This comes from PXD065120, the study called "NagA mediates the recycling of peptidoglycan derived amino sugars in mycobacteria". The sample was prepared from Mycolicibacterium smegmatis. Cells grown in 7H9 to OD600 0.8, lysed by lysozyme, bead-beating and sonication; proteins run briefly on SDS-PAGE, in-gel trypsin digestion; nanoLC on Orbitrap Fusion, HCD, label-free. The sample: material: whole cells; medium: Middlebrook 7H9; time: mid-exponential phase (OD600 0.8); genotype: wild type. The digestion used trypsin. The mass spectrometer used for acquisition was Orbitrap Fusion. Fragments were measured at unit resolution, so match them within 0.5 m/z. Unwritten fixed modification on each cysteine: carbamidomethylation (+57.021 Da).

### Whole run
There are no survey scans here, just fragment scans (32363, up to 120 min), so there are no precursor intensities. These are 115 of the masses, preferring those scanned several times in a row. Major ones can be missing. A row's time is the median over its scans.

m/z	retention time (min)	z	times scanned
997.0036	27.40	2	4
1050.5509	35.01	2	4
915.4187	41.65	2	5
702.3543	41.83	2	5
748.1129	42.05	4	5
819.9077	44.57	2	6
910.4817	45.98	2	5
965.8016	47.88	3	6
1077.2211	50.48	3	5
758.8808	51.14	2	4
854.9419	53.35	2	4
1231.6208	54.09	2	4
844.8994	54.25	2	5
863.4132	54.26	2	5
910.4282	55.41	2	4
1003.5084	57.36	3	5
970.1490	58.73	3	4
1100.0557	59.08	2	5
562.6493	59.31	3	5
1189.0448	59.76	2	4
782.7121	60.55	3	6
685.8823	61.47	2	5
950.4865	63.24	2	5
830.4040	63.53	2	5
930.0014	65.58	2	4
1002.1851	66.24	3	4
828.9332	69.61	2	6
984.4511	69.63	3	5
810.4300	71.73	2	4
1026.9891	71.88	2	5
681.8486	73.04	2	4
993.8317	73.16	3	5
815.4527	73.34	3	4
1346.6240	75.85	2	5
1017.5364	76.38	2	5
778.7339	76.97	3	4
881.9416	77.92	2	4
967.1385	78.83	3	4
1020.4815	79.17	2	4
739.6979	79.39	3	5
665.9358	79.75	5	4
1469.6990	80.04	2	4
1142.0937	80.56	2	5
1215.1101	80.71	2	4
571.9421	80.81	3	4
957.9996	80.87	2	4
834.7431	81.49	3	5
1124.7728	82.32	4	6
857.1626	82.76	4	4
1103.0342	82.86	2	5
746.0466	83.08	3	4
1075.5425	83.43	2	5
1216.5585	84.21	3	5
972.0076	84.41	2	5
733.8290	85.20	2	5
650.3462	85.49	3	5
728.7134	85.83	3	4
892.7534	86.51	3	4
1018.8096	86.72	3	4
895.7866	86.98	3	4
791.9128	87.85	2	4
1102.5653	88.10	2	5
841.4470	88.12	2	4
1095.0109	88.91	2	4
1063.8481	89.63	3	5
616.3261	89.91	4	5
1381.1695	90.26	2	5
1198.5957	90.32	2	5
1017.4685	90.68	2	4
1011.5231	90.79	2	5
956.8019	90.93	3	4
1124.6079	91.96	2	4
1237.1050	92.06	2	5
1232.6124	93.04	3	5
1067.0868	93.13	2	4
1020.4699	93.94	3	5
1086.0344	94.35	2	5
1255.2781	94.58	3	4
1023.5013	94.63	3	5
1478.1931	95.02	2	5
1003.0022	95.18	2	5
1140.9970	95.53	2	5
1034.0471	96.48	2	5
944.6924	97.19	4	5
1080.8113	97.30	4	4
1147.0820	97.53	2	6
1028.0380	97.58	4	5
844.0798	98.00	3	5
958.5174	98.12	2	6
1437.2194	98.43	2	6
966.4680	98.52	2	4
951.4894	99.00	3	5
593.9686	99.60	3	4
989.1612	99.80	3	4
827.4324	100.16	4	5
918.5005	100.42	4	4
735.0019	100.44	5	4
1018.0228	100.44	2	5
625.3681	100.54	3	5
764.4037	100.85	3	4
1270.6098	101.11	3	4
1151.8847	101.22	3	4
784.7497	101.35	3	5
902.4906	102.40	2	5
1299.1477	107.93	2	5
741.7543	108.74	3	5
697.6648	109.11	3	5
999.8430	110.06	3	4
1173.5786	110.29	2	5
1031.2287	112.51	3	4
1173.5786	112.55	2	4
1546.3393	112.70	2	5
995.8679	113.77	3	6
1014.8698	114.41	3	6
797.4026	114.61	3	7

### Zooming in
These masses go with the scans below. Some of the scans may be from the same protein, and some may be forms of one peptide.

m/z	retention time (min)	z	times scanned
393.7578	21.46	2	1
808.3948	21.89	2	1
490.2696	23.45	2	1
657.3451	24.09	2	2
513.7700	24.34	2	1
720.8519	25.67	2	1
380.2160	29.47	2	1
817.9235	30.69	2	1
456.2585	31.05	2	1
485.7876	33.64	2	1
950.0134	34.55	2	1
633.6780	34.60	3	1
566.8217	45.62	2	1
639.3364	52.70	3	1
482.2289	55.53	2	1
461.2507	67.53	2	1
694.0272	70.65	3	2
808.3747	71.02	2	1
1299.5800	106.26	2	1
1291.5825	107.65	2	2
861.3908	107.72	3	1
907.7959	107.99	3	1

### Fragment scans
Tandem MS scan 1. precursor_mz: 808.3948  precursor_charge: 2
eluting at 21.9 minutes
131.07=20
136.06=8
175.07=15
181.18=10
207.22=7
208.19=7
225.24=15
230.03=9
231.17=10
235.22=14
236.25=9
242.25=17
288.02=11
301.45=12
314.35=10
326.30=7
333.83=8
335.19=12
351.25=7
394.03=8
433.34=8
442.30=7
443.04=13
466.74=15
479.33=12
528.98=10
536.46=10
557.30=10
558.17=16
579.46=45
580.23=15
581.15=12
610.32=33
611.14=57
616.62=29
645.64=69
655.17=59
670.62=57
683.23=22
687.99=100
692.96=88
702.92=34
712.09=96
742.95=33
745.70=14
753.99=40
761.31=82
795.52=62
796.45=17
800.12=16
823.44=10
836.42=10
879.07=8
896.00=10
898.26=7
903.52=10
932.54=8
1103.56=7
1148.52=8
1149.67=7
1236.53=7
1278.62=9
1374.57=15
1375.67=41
Suggested sequence: LQPESEHPHGLSER
Probability: 0.90
Next best: none found
Protein: Probable phosphoketolase (MSMEI_3526, I7GBR0)
Assigned peaks: {"y(1)": 175.07, "b(2)-NH3": 225.24, "b(2)": 242.25, "y(8)++": 466.74, "y(12)++": 687.99, "y(7)": 795.52, "y(7) iso1": 796.45, "y(8)": 932.54, "y(10)": 1148.52, "y(10) iso1": 1149.67, "y(12)": 1374.57}

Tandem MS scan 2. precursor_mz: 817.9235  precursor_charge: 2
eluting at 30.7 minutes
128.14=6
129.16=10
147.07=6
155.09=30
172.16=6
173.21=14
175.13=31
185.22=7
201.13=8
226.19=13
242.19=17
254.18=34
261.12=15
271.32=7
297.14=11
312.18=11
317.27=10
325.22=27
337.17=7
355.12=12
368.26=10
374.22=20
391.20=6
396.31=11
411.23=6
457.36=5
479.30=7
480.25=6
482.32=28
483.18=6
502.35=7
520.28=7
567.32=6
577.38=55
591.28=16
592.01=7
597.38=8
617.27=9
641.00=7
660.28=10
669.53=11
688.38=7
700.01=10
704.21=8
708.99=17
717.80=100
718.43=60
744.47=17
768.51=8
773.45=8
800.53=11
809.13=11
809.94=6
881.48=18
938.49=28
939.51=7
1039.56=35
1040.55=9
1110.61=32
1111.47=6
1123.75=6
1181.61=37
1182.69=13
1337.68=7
Suggested sequence: VTPGVAATGHFDAVHR
Probability: 0.99
Next best: none found
Protein: Conserved transmembrane protein (MSMEI_4186, I7FPJ5)
Assigned peaks: {"a(2)": 173.21, "y(1)": 175.13, "b(2)": 201.13, "y(2)": 312.18, "b(4)-H2O": 337.17, "b(4)": 355.12, "y(3)": 411.23, "y(4)": 482.32, "y(4) iso1": 483.18, "b(12)++": 577.38, "y(11)++": 591.28, "y(5)": 597.38, "y(12)++": 641.00, "y(13)++": 669.53, "y(14)-H2O++": 708.99, "y(14)++": 717.80, "y(6)": 744.47, "y(15)++": 768.51, "precursor-H2O++": 809.13, "y(7)": 881.48, "y(8)": 938.49, "y(8) iso1": 939.51, "y(9)": 1039.56, "y(9) iso1": 1040.55, "y(10)": 1110.61, "y(10) iso1": 1111.47, "y(11)": 1181.61, "y(11) iso1": 1182.69, "y(13)": 1337.68}

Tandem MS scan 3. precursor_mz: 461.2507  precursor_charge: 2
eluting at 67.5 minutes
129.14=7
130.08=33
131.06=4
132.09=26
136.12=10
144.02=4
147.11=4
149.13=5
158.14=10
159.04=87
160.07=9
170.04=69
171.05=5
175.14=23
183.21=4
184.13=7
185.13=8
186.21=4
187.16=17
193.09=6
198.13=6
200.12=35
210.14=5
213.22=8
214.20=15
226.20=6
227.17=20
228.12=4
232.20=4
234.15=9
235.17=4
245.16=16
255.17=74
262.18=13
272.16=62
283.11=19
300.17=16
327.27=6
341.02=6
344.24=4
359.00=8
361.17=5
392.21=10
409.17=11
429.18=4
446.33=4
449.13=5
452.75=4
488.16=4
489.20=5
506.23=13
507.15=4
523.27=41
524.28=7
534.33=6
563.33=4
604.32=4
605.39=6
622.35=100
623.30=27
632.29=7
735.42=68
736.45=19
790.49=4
Suggested sequence: WLVNFSR
Probability: 0.99
Next best: none found
Protein: Small ribosomal subunit protein uS7 (rpsG, A0QS97)
Assigned peaks: {"y(1)-NH3": 158.14, "y(1)": 175.14, "y(2)-NH3": 245.16, "y(2)": 262.18, "a(2)": 272.16, "b(2)-NH3": 283.11, "b(2)": 300.17, "y(3)-NH3": 392.21, "y(3)": 409.17, "y(4)-NH3": 506.23, "y(4)-NH3 iso1": 507.15, "y(4)": 523.27, "y(4) iso1": 524.28, "y(5)-H2O": 604.32, "y(5)-NH3": 605.39, "y(5)": 622.35, "y(5) iso1": 623.30, "y(6)": 735.42, "y(6) iso1": 736.45}

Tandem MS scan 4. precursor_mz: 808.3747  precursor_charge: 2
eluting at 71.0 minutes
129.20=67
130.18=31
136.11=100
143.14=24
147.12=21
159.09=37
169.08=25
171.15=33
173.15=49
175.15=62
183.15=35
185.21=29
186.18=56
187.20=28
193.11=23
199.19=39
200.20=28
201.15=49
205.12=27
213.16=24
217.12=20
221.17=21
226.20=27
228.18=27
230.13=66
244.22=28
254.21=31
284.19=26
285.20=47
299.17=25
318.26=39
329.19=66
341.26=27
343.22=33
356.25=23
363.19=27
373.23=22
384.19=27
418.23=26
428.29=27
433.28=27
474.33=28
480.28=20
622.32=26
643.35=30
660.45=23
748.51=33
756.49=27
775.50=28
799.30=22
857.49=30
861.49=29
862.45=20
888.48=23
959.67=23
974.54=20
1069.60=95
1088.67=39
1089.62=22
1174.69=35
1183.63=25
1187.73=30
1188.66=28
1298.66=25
Suggested sequence: M[Oxidation]GLDNPDTLYFGTR
Probability: 0.99
Next best: none found
Protein: DUF1214 domain-containing protein (MSMEG_5932, A0R4S0)
Assigned peaks: {"imm Y": 136.11, "y(1)": 175.15, "b(2)": 205.12, "b(3)": 318.26, "b(4)": 433.28, "y(4)": 480.28, "y(5)": 643.35, "y(6)": 756.49, "precursor-H2O++": 799.30, "y(7)": 857.49, "y(9)": 1069.60, "y(10)": 1183.63, "y(11)": 1298.66}

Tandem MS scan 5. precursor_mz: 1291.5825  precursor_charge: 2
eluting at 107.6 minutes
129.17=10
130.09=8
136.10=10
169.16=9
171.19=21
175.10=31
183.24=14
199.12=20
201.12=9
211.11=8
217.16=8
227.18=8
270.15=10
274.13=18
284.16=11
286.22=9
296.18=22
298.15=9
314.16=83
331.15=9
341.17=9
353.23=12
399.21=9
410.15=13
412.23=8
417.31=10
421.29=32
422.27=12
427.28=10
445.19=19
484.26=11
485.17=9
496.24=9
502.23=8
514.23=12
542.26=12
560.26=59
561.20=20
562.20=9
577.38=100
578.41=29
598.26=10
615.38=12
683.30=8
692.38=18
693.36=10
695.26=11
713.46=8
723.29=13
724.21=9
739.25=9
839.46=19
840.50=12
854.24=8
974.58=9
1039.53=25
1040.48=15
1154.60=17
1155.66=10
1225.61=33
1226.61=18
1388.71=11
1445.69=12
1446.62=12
Suggested sequence: LGLPTDMDYMGYADAEFDGVFVR
Probability: 0.99
Next best: none found
Protein: Aminomethyltransferase (gcvT, I7GD70)
Assigned peaks: {"imm Y": 136.10, "b(2)": 171.19, "y(1)": 175.10, "y(2)": 274.13, "b(3)": 284.16, "a(4)": 353.23, "y(3)": 421.29, "y(3) iso1": 422.27, "y(4)-H2O": 502.23, "y(5)-NH3": 560.26, "y(5)-NH3 iso1": 561.20, "y(5)": 577.38, "y(5) iso1": 578.41, "y(6)": 692.38, "y(6) iso1": 693.36, "y(13)++": 723.29, "y(7)": 839.46, "y(7) iso1": 840.50, "y(9)": 1039.53, "y(9) iso1": 1040.48, "y(10)": 1154.60, "y(10) iso1": 1155.66, "y(11)": 1225.61, "y(11) iso1": 1226.61, "y(12)": 1388.71, "y(13)": 1445.69, "y(13) iso1": 1446.62}

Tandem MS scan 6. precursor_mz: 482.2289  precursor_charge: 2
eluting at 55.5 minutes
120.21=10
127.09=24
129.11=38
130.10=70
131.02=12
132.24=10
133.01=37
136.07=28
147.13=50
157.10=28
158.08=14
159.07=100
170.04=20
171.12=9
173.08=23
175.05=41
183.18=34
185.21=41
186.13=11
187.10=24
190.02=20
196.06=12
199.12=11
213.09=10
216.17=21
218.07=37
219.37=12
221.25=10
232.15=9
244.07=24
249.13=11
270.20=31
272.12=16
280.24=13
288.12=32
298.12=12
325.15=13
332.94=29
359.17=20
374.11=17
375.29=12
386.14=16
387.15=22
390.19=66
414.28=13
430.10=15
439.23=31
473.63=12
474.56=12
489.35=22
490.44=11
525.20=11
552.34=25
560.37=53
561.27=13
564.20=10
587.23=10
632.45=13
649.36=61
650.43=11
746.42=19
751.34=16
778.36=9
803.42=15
Suggested sequence: CGWAVGWK
Probability: 0.99
Next best: none found
Protein: Aminomethyltransferase (gcvT, I7GD70)
Assigned peaks: {"y(1)-H2O": 129.11, "a(1)": 133.01, "y(1)": 147.13, "imm W": 159.07, "a(2)": 190.02, "b(2)": 218.07, "b(3)-H2O": 386.14, "y(3)": 390.19, "y(4)": 489.35, "y(5)": 560.37, "y(5) iso1": 561.27, "y(6)": 746.42, "y(7)": 803.42}

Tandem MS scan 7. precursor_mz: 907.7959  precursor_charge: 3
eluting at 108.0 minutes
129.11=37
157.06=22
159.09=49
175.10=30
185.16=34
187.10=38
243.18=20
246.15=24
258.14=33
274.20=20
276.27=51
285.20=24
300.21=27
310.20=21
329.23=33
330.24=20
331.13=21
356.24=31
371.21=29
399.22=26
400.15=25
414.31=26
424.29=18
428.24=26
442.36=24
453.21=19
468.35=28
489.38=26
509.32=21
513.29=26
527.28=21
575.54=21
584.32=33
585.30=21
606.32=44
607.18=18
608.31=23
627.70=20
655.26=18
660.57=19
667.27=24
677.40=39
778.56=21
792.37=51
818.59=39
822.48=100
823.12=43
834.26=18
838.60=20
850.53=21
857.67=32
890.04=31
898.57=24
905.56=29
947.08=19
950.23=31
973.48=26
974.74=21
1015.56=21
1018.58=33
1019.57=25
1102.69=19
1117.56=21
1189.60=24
Suggested sequence: DAIAAAAAEFFPPTGSSVLLDAGTTTAR
Probability: 0.99
Next best: none found
Protein: Lactose phosphotransferase system repressor (MSMEI_0085, I7FVI4)
Assigned peaks: {"a(2)": 159.09, "y(1)": 175.10, "b(2)": 187.10, "y(2)": 246.15, "b(3)": 300.21, "y(3)-H2O": 329.23, "b(4)": 371.21, "b(5)-H2O": 424.29, "b(5)": 442.36, "b(6)": 513.29, "b(7)": 584.32, "y(6)": 606.32, "y(6) iso1": 607.18, "b(8)": 655.26, "y(7)": 677.40, "y(8)": 792.37, "y(17)++": 822.48, "y(9)": 905.56, "y(10)": 1018.58, "y(10) iso1": 1019.57, "y(11)": 1117.56}

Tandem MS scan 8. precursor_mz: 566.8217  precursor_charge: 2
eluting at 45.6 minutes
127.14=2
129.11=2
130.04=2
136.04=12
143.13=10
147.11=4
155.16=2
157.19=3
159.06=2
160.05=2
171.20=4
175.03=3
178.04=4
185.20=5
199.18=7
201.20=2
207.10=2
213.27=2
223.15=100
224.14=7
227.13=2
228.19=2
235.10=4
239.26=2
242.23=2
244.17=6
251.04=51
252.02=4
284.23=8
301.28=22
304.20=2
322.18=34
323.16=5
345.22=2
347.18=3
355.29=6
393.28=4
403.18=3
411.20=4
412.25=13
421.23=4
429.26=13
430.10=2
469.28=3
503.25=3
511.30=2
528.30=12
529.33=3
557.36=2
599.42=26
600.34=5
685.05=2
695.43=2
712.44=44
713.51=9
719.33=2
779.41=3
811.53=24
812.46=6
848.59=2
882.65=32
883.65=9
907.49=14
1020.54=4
Suggested sequence: SYAVLAVQGPK
Probability: 0.99
Next best: none found
Protein: Aminomethyltransferase (gcvT, I7GD70)
Assigned peaks: {"y(1)-H2O": 129.11, "imm Y": 136.04, "y(1)": 147.11, "a(2)": 223.15, "y(2)-NH3": 227.13, "y(2)": 244.17, "b(2)": 251.04, "y(3)-NH3": 284.23, "y(3)": 301.28, "b(3)-H2O": 304.20, "b(3)": 322.18, "a(4)": 393.28, "b(4)-H2O": 403.18, "y(4)-H2O": 411.20, "y(4)-NH3": 412.25, "b(4)": 421.23, "y(4)": 429.26, "y(4) iso1": 430.10, "y(5)-NH3": 511.30, "y(5)": 528.30, "y(5) iso1": 529.33, "y(6)": 599.42, "y(6) iso1": 600.34, "y(7)-NH3": 695.43, "y(7)": 712.44, "y(7) iso1": 713.51, "y(8)": 811.53, "y(8) iso1": 812.46, "y(9)": 882.65, "y(9) iso1": 883.65}

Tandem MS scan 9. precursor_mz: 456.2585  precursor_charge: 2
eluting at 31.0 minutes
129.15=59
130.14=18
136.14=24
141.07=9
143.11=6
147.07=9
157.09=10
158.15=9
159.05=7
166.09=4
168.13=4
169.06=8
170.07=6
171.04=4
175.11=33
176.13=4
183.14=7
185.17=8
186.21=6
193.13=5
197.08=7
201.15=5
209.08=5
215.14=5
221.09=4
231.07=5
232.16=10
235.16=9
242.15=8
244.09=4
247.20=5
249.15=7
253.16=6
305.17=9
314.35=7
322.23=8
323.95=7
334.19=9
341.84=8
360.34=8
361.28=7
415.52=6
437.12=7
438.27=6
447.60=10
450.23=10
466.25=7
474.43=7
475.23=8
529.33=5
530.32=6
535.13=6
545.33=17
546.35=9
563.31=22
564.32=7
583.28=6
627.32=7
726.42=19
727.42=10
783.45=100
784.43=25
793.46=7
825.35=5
Suggested sequence: KGYLQFR
Probability: 0.99
Next best: none found
Protein: DUF1214 domain-containing protein (MSMEG_5932, A0R4S0)
Assigned peaks: {"imm Y": 136.14, "y(1)-H2O": 157.09, "b(2)-H2O": 168.13, "b(2)-NH3": 169.06, "y(1)": 175.11, "y(2)-NH3": 305.17, "y(2)": 322.23, "y(3)": 450.23, "y(4)-H2O": 545.33, "y(4)": 563.31, "y(4) iso1": 564.32, "y(5)": 726.42, "y(5) iso1": 727.42, "y(6)": 783.45, "y(6) iso1": 784.43}

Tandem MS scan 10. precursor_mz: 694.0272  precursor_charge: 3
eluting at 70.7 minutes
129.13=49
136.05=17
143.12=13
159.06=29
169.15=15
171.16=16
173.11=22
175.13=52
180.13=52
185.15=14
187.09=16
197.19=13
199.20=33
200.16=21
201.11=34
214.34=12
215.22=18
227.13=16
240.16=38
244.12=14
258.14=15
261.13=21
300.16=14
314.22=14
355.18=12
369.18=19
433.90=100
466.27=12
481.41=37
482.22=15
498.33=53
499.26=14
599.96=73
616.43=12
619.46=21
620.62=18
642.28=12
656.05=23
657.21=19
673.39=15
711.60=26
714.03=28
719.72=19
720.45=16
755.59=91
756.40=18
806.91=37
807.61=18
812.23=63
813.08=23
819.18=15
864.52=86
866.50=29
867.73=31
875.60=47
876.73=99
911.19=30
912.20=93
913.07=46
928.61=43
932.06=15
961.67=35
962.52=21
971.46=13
Suggested sequence: ASVAELAQAYDVTTETVRR
Probability: 0.99
Next best: none found
Protein: Lactose phosphotransferase system repressor (MSMEI_0085, I7FVI4)
Assigned peaks: {"imm Y": 136.05, "b(2)": 159.06, "y(1)": 175.13, "b(3)-H2O": 240.16, "b(3)": 258.14, "y(2)-NH3": 314.22, "y(8)++": 481.41, "b(7)": 642.28, "y(11)++": 656.05, "y(13)++": 755.59, "y(14)++": 812.23, "b(17)-H2O++": 866.50, "b(17)++": 875.60, "y(15)++": 876.73, "y(16)++": 912.20, "y(8) or y(17)++": 961.67}

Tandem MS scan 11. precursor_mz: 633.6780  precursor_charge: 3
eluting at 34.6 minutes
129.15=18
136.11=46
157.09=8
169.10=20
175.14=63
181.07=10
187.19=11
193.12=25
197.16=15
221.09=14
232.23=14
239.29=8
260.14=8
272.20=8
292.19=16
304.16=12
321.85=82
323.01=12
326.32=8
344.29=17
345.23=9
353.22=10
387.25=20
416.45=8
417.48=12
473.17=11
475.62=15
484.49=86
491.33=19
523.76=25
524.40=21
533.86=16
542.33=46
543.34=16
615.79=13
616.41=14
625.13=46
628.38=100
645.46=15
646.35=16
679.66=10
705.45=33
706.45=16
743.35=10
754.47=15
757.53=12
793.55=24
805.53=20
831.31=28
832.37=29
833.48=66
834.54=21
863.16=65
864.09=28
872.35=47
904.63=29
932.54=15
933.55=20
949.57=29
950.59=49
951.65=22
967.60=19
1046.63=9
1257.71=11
Suggested sequence: RVGGATYQVPVEVRPDR
Probability: 0.99
Next best: none found
Protein: Small ribosomal subunit protein uS7 (rpsG, A0QS97)
Assigned peaks: {"imm Y": 136.11, "b(3)++ or y(1)-H2O": 157.09, "y(1)": 175.14, "b(5)++": 221.09, "b(2)-NH3": 239.29, "y(5)++": 321.85, "b(4)-NH3 or b(7)++": 353.22, "y(3)": 387.25, "b(8)++": 417.48, "y(8)++": 484.49, "b(6)-H2O": 524.40, "y(9)++": 533.86, "b(6)": 542.33, "y(11)++": 679.66, "b(7)": 705.45, "b(7) iso1": 706.45, "y(6)-NH3": 754.47, "b(15)++": 805.53, "b(8)": 833.48, "b(8) iso1": 834.54, "b(16)++": 863.16, "y(16)++": 872.35, "b(9)": 932.54, "y(8)": 967.60, "b(12)": 1257.71}

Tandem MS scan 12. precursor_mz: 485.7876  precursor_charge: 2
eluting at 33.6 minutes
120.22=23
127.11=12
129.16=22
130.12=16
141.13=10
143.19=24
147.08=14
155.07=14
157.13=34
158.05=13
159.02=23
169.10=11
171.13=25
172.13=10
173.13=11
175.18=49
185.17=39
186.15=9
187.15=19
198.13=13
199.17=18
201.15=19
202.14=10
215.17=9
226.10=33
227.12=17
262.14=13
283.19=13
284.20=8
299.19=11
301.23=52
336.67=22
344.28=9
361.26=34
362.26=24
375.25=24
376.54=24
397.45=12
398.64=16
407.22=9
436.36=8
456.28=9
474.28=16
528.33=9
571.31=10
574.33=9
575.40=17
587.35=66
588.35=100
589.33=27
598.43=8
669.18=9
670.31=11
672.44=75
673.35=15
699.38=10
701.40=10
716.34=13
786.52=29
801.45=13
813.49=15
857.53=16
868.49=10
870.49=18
Suggested sequence: IANPTVLSR
Probability: 0.99
Next best: none found
Protein: Probable phosphoketolase (MSMEI_3526, I7GBR0)
Assigned peaks: {"a(2)": 157.13, "y(1)": 175.18, "b(2)": 185.17, "y(2)": 262.14, "b(3)": 299.19, "y(3)": 375.25, "y(4)": 474.28, "y(5)": 575.40, "y(6)": 672.44, "y(6) iso1": 673.35, "y(7)": 786.52, "y(8)": 857.53}

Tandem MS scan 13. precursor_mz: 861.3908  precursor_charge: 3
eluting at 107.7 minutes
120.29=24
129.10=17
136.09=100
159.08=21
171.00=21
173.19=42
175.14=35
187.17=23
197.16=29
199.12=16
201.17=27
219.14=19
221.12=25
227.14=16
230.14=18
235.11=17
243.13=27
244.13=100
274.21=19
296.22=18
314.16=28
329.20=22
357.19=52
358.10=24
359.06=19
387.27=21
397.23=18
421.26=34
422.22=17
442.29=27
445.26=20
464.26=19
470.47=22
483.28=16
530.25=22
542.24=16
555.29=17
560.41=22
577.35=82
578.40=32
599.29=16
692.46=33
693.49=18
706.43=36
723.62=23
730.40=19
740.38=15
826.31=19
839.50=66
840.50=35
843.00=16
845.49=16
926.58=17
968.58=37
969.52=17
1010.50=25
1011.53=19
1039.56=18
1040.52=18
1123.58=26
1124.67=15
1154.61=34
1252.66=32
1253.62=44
Same neutral mass as scan 5, in a different charge state and at about the same time. Recurring here: that scan's y(2), y(3), y(5), y(6), y(7), y(9), y(10) and y(13)++.
Suggested sequence: LGLPTDMDYMGYADAEFDGVFVR
Probability: 0.99
Next best: none found
Protein: Aminomethyltransferase (gcvT, I7GD70)
Assigned peaks: {"imm Y": 136.09, "y(1)": 175.14, "y(2)": 274.21, "y(3)": 421.26, "b(5)-H2O": 464.26, "y(5)-NH3": 560.41, "y(5)": 577.35, "y(5) iso1": 578.40, "y(6)": 692.46, "y(6) iso1": 693.49, "y(13)++": 723.62, "y(7)": 839.50, "y(7) iso1": 840.50, "y(8)": 968.58, "y(8) iso1": 969.52, "y(9)": 1039.56, "y(10)": 1154.61}

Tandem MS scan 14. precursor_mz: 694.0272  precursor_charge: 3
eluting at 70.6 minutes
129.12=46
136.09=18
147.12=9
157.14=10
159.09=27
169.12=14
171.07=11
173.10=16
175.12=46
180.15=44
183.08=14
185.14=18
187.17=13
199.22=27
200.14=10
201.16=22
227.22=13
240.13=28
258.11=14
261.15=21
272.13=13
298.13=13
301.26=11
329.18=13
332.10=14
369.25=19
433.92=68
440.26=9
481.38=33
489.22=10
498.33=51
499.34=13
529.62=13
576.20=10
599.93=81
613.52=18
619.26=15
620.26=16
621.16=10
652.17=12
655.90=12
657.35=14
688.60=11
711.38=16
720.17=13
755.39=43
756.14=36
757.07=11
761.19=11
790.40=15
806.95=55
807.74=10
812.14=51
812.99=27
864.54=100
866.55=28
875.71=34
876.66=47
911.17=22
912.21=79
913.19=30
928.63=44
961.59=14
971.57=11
The same precursor as scan 10 and at about the same time. Shared peaks include scan 10's b(17)++, y(1), y(8)++, y(11)++, y(13)++, y(14)++, y(15)++ and y(16)++.
Suggested sequence: ASVAELAQAYDVTTETVRR
Probability: 0.99
Next best: none found
Protein: Lactose phosphotransferase system repressor (MSMEI_0085, I7FVI4)
Assigned peaks: {"imm Y": 136.09, "y(1)-H2O": 157.14, "b(2)": 159.09, "y(1)": 175.12, "b(3)-H2O": 240.13, "b(3)": 258.11, "b(4)": 329.18, "b(5)-H2O": 440.26, "y(8)++": 481.38, "y(10)++": 620.26, "y(11)++": 655.90, "y(12)++": 720.17, "y(13)++": 755.39, "y(14)++": 812.14, "b(17)-H2O++": 866.55, "b(17)++": 875.71, "y(15)++": 876.66, "y(16)++": 912.21, "y(8) or y(17)++": 961.59}

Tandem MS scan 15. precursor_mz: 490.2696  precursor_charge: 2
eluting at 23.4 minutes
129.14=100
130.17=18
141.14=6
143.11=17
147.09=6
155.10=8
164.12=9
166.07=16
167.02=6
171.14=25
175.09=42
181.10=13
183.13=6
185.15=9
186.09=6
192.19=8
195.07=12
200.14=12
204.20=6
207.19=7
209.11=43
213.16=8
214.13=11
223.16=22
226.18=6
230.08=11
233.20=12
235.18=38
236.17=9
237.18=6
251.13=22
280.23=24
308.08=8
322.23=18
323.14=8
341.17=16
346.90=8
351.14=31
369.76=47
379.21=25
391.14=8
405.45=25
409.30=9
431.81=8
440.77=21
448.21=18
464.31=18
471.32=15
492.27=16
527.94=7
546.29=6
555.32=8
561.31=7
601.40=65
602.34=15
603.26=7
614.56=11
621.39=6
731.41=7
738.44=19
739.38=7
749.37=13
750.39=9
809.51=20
Suggested sequence: VAAHLPTDR
Probability: 0.99
Next best: none found
Protein: Lactose phosphotransferase system repressor (MSMEI_0085, I7FVI4)
Assigned peaks: {"a(2)": 143.11, "b(2)": 171.14, "y(1)": 175.09, "a(3)": 214.13, "y(6)++": 369.76, "b(4)": 379.21, "y(3)": 391.14, "y(7)++": 405.45, "y(8)++": 440.77, "a(5)": 464.31, "b(5)": 492.27, "a(6)": 561.31, "y(5)": 601.40, "y(5) iso1": 602.34, "y(6)": 738.44, "y(6) iso1": 739.38, "y(7)": 809.51}

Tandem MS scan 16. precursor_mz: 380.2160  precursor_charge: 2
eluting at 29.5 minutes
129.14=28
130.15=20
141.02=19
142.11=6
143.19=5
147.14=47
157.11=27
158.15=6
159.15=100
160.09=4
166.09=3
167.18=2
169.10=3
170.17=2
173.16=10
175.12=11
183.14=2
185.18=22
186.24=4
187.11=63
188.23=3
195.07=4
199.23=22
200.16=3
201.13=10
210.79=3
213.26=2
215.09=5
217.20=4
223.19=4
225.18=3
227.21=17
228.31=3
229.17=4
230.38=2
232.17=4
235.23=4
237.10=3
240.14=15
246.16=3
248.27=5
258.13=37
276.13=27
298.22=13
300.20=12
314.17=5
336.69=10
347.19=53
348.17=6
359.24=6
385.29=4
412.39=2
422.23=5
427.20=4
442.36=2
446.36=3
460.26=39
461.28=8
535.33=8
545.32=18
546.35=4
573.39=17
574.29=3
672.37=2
Suggested sequence: DALLAEK
Probability: 0.99
Next best: none found
Protein: Aminomethyltransferase (gcvT, I7GD70)
Assigned peaks: {"y(1)-H2O": 129.14, "y(1)": 147.14, "a(2)": 159.15, "b(2)-H2O": 169.10, "b(2)": 187.11, "y(2)-H2O": 258.13, "y(2)": 276.13, "b(3)": 300.20, "y(3)": 347.19, "a(4)": 385.29, "y(4)-H2O": 442.36, "y(4)": 460.26, "y(4) iso1": 461.28, "y(5)": 573.39, "y(5) iso1": 574.29}

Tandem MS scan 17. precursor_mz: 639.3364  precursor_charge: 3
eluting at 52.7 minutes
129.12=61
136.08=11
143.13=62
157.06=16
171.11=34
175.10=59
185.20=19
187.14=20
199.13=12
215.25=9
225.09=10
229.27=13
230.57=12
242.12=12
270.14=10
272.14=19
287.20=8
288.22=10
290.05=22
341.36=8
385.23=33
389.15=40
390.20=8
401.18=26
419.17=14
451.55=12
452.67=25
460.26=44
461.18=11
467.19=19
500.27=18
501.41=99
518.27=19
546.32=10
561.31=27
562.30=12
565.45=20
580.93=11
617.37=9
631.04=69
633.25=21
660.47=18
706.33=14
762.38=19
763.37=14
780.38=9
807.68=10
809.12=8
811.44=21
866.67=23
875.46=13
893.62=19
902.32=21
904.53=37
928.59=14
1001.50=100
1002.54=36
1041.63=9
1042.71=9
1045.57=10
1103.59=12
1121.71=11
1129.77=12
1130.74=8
Suggested sequence: AVECEVVKPPFVTPSTR
Probability: 0.99
Next best: none found
Protein: Aminomethyltransferase (gcvT, I7GD70)
Assigned peaks: {"a(2)": 143.13, "b(2)": 171.11, "y(1)": 175.10, "a(3)": 272.14, "y(8)++": 452.67, "y(4)": 460.26, "y(4) iso1": 461.18, "y(9)++": 501.41, "b(10)-H2O++": 546.32, "y(5)": 561.31, "y(5) iso1": 562.30, "y(10)++": 565.45, "y(6)": 660.47, "y(14)++": 809.12, "y(8)": 904.53, "y(9)": 1001.50, "y(9) iso1": 1002.54, "y(10)": 1129.77, "y(10) iso1": 1130.74}

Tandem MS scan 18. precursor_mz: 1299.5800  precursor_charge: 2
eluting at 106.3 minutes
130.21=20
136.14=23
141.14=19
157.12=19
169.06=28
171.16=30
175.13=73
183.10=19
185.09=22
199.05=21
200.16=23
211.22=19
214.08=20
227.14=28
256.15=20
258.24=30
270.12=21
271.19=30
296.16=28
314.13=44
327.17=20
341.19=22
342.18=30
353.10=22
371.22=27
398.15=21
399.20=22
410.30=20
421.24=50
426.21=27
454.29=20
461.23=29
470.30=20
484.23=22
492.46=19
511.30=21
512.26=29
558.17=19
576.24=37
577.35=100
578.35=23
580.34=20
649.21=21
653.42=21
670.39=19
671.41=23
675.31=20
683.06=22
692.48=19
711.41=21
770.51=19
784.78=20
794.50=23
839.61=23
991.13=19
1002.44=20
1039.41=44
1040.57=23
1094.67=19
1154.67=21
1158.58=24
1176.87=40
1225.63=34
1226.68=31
Relative to scan 13, the neutral mass is about 15.99 Da heavier. The peaks in common include that scan's y(1), y(3), y(5), y(6), y(9) and y(10).
Suggested sequence: LGLPTDMDYM[Oxidation]GYADAEFDGVFVR
Probability: 0.65
Next best: LGLPTDM[Oxidation]DYMGYADAEFDGVFVR (prob. 0.20)
The peaks do not settle the modification site.
Protein: Aminomethyltransferase (gcvT, I7GD70)
Assigned peaks (best match): {"imm Y": 136.14, "y(1)-H2O": 157.12, "b(2)": 171.16, "y(1)": 175.13, "y(2)-H2O or a(3)": 256.15, "y(3)": 421.24, "a(5)": 454.29, "y(5)": 577.35, "y(5) iso1": 578.35, "y(6)-NH3": 675.31, "y(6)": 692.48, "y(9)": 1039.41, "y(9) iso1": 1040.57, "y(10)": 1154.67, "y(11)": 1225.63, "y(11) iso1": 1226.68}

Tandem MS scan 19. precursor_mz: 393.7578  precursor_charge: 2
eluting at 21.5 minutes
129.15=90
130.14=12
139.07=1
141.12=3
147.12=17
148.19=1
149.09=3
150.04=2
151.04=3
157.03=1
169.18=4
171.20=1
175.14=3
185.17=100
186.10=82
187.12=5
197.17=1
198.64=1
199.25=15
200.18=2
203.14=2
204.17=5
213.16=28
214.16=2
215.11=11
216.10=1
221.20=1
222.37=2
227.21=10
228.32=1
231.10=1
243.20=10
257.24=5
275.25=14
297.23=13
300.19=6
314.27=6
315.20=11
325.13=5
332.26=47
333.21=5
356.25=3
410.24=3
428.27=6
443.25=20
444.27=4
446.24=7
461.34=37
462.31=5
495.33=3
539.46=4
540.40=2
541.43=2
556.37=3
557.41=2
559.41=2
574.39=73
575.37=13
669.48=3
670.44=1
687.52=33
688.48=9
Suggested sequence: VLLEGKK
Probability: 0.99
Next best: none found
Protein: Small ribosomal subunit protein uS7 (rpsG, A0QS97)
Assigned peaks: {"y(1)-H2O": 129.15, "y(1)": 147.12, "a(2)": 185.17, "b(2)": 213.16, "y(2)-H2O": 257.24, "y(2)": 275.25, "y(3)-H2O": 314.27, "y(3)-NH3": 315.20, "y(3)": 332.26, "y(4)-H2O": 443.25, "y(4)": 461.34, "y(4) iso1": 462.31, "y(5)-H2O": 556.37, "y(5)": 574.39, "y(5) iso1": 575.37, "y(6)-H2O": 669.48, "y(6)": 687.52, "y(6) iso1": 688.48}

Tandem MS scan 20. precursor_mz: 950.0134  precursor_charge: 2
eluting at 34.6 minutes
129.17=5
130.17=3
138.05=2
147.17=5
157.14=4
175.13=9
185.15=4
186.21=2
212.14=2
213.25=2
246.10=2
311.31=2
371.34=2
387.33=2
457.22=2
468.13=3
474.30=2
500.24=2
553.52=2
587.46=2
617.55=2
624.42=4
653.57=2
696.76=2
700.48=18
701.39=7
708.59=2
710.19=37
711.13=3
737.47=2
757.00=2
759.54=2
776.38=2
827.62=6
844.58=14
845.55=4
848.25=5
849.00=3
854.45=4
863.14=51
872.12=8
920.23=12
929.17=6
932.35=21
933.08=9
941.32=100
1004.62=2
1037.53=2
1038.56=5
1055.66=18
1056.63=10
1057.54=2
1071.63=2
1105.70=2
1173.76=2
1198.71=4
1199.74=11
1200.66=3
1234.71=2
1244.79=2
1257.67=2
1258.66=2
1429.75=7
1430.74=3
Same neutral mass as scan 11, at another charge and at about the same time. Shared peaks include scan 11's b(9), b(12), y(1) and y(16)++.
Suggested sequence: RVGGATYQVPVEVRPDR
Probability: 0.90
Next best: none found
Protein: Small ribosomal subunit protein uS7 (rpsG, A0QS97)
Assigned peaks: {"a(1)": 129.17, "y(1)-H2O": 157.14, "y(1)": 175.13, "y(5)-H2O": 624.42, "b(16)++ or y(16)-H2O++": 863.14, "y(16)++": 872.12, "b(9)": 932.35, "precursor-H2O++": 941.32, "b(12)": 1257.67, "b(12) iso1": 1258.66}

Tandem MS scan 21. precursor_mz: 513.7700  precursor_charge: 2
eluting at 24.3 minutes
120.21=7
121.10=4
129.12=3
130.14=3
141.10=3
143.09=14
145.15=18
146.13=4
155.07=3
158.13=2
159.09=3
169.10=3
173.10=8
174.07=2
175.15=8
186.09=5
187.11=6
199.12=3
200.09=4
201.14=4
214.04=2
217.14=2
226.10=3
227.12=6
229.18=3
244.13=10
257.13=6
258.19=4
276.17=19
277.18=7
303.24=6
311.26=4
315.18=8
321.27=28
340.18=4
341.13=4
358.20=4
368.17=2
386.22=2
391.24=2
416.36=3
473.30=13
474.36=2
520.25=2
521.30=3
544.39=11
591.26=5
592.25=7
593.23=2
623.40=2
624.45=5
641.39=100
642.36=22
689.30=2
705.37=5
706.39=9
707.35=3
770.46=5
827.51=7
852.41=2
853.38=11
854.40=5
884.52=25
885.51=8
Suggested sequence: AAGGEPAGLGAR
Probability: 0.99
Next best: none found
Protein: Aminomethyltransferase (gcvT, I7GD70)
Assigned peaks: {"b(2)": 143.09, "y(1)-NH3": 158.13, "y(1)": 175.15, "b(3)": 200.09, "b(4)": 257.13, "y(3)": 303.24, "y(7)++": 321.27, "a(5)": 358.20, "b(5)-H2O": 368.17, "b(5)": 386.22, "y(4)": 416.36, "y(5)": 473.30, "y(5) iso1": 474.36, "y(6)": 544.39, "y(7)-H2O": 623.40, "y(7)-NH3": 624.45, "y(7)": 641.39, "y(7) iso1": 642.36, "b(9)-H2O": 706.39, "b(9)-H2O iso1": 707.35, "y(8)": 770.46, "y(9)": 827.51, "b(11)": 852.41, "y(10)": 884.52, "y(10) iso1": 885.51}

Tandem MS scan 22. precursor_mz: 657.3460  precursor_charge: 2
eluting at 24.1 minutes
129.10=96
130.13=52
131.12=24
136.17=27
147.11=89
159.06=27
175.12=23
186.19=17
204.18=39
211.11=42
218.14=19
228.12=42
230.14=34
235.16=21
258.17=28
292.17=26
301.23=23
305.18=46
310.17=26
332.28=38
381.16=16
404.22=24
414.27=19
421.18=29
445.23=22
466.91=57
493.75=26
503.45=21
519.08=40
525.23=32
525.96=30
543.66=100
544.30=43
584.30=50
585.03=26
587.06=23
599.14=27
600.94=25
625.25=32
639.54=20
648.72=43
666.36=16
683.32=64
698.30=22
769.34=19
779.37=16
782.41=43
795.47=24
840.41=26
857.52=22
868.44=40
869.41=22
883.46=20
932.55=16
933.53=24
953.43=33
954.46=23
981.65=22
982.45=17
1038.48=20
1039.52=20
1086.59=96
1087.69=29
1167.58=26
Suggested sequence: VQPGHEYVVTGK
Probability: 0.99
Next best: none found
Protein: DUF1214 domain-containing protein (MSMEG_5932, A0R4S0)
Assigned peaks: {"y(1)-H2O": 129.10, "imm Y": 136.17, "y(1)": 147.11, "y(2)-H2O": 186.19, "y(2)": 204.18, "b(2)-NH3": 211.11, "b(2)": 228.12, "y(3)": 305.18, "y(4)": 404.22, "y(8)++": 466.91, "y(5)": 503.45, "y(10)++": 543.66, "b(11)++": 584.30, "precursor-H2O++": 648.72, "y(6)": 666.36, "y(7)": 795.47, "y(8)": 932.55, "y(10)": 1086.59, "y(10) iso1": 1087.69, "b(11)": 1167.58}

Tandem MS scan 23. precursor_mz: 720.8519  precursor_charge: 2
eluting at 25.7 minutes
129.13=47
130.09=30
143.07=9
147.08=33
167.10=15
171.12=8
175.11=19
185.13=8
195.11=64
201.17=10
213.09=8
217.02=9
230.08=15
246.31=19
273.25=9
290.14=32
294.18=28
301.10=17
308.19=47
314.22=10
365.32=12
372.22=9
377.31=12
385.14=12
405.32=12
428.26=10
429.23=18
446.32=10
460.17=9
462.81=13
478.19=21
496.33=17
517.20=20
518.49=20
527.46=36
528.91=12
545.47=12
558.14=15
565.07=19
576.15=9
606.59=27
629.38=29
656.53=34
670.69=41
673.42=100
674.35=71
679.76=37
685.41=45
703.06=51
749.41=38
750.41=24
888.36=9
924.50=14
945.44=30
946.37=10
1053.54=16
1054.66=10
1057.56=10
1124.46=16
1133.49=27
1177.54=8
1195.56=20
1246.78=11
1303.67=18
Suggested sequence: HGLSTPDTDEAAVK
Probability: 0.99
Next best: none found
Protein: Lactose phosphotransferase system repressor (MSMEI_0085, I7FVI4)
Assigned peaks: {"y(1)-H2O": 129.13, "y(1)": 147.08, "a(2)": 167.10, "b(2)": 195.11, "y(2)": 246.31, "b(3)-H2O": 290.14, "b(3)": 308.19, "b(8)++": 405.32, "b(9)++": 462.81, "b(5)-H2O": 478.19, "b(5)": 496.33, "y(5)": 517.20, "b(10)++": 527.46, "b(9)": 924.50, "y(9)": 945.44, "y(9) iso1": 946.37, "b(10)": 1053.54, "b(10) iso1": 1054.66, "b(11)": 1124.46, "y(11)": 1133.49, "b(12)-H2O": 1177.54, "b(12)": 1195.56, "y(13)": 1303.67}

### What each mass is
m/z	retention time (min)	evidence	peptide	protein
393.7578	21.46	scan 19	VLLEGKK	rpsG
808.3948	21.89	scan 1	LQPESEHPHGLSER	Probable phosphoketolase (I7GBR0)
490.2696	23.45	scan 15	VAAHLPTDR	Lactose phosphotransferase system repressor (I7FVI4)
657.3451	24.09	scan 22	VQPGHEYVVTGK	DUF1214 domain-containing protein (A0R4S0)
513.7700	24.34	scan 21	AAGGEPAGLGAR	gcvT
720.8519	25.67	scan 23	HGLSTPDTDEAAVK	Lactose phosphotransferase system repressor (I7FVI4)
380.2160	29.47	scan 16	DALLAEK	gcvT
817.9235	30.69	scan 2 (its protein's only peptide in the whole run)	VTPGVAATGHFDAVHR	Conserved transmembrane protein (I7FPJ5) (rests on one peptide)
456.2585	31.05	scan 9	KGYLQFR	DUF1214 domain-containing protein (A0R4S0)
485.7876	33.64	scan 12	IANPTVLSR	Probable phosphoketolase (I7GBR0)
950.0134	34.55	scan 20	RVGGATYQVPVEVRPDR	rpsG
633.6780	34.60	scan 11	RVGGATYQVPVEVRPDR	rpsG
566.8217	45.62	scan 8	SYAVLAVQGPK	gcvT
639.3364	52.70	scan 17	AVECEVVKPPFVTPSTR	gcvT
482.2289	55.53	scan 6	CGWAVGWK	gcvT
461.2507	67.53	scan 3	WLVNFSR	rpsG
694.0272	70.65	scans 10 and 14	ASVAELAQAYDVTTETVRR	Lactose phosphotransferase system repressor (I7FVI4)
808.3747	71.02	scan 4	M[Oxidation]GLDNPDTLYFGTR	DUF1214 domain-containing protein (A0R4S0)
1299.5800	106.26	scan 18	LGLPTDMDYM[Oxidation]GYADAEFDGVFVR (site uncertain)	gcvT
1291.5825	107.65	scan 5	LGLPTDMDYMGYADAEFDGVFVR	gcvT
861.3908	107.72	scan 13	LGLPTDMDYMGYADAEFDGVFVR	gcvT
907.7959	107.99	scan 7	DAIAAAAAEFFPPTGSSVLLDAGTTTAR	Lactose phosphotransferase system repressor (I7FVI4)

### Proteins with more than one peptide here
- Scans 1 and 12: 2 peptides of Probable phosphoketolase (MSMEI_3526, I7GBR0). These scans cover residues 212-220 and 662-675 of its 790 residues.
- Scans 3, 11, 19 and 20: 3 peptides of Small ribosomal subunit protein uS7 (rpsG, A0QS97). These scans cover residues 30-36, 79-95 and 103-109 of its 156 residues.
- Scans 4, 9 and 22: 3 peptides of DUF1214 domain-containing protein (MSMEG_5932, A0R4S0). These scans cover residues 67-92 and 311-317 of its 375 residues.
- Scans 5, 6, 8, 13, 16, 17, 18 and 21: 6 peptides of Aminomethyltransferase (gcvT, I7GD70). These scans cover residues 143-153, 161-183, 217-228, 255-262, 270-276 and 349-365 of its 365 residues.
- Scans 7, 10, 14, 15 and 23: 4 peptides of Lactose phosphotransferase system repressor (MSMEI_0085, I7FVI4). These scans cover residues 20-38, 81-117 and 182-195 of its 255 residues.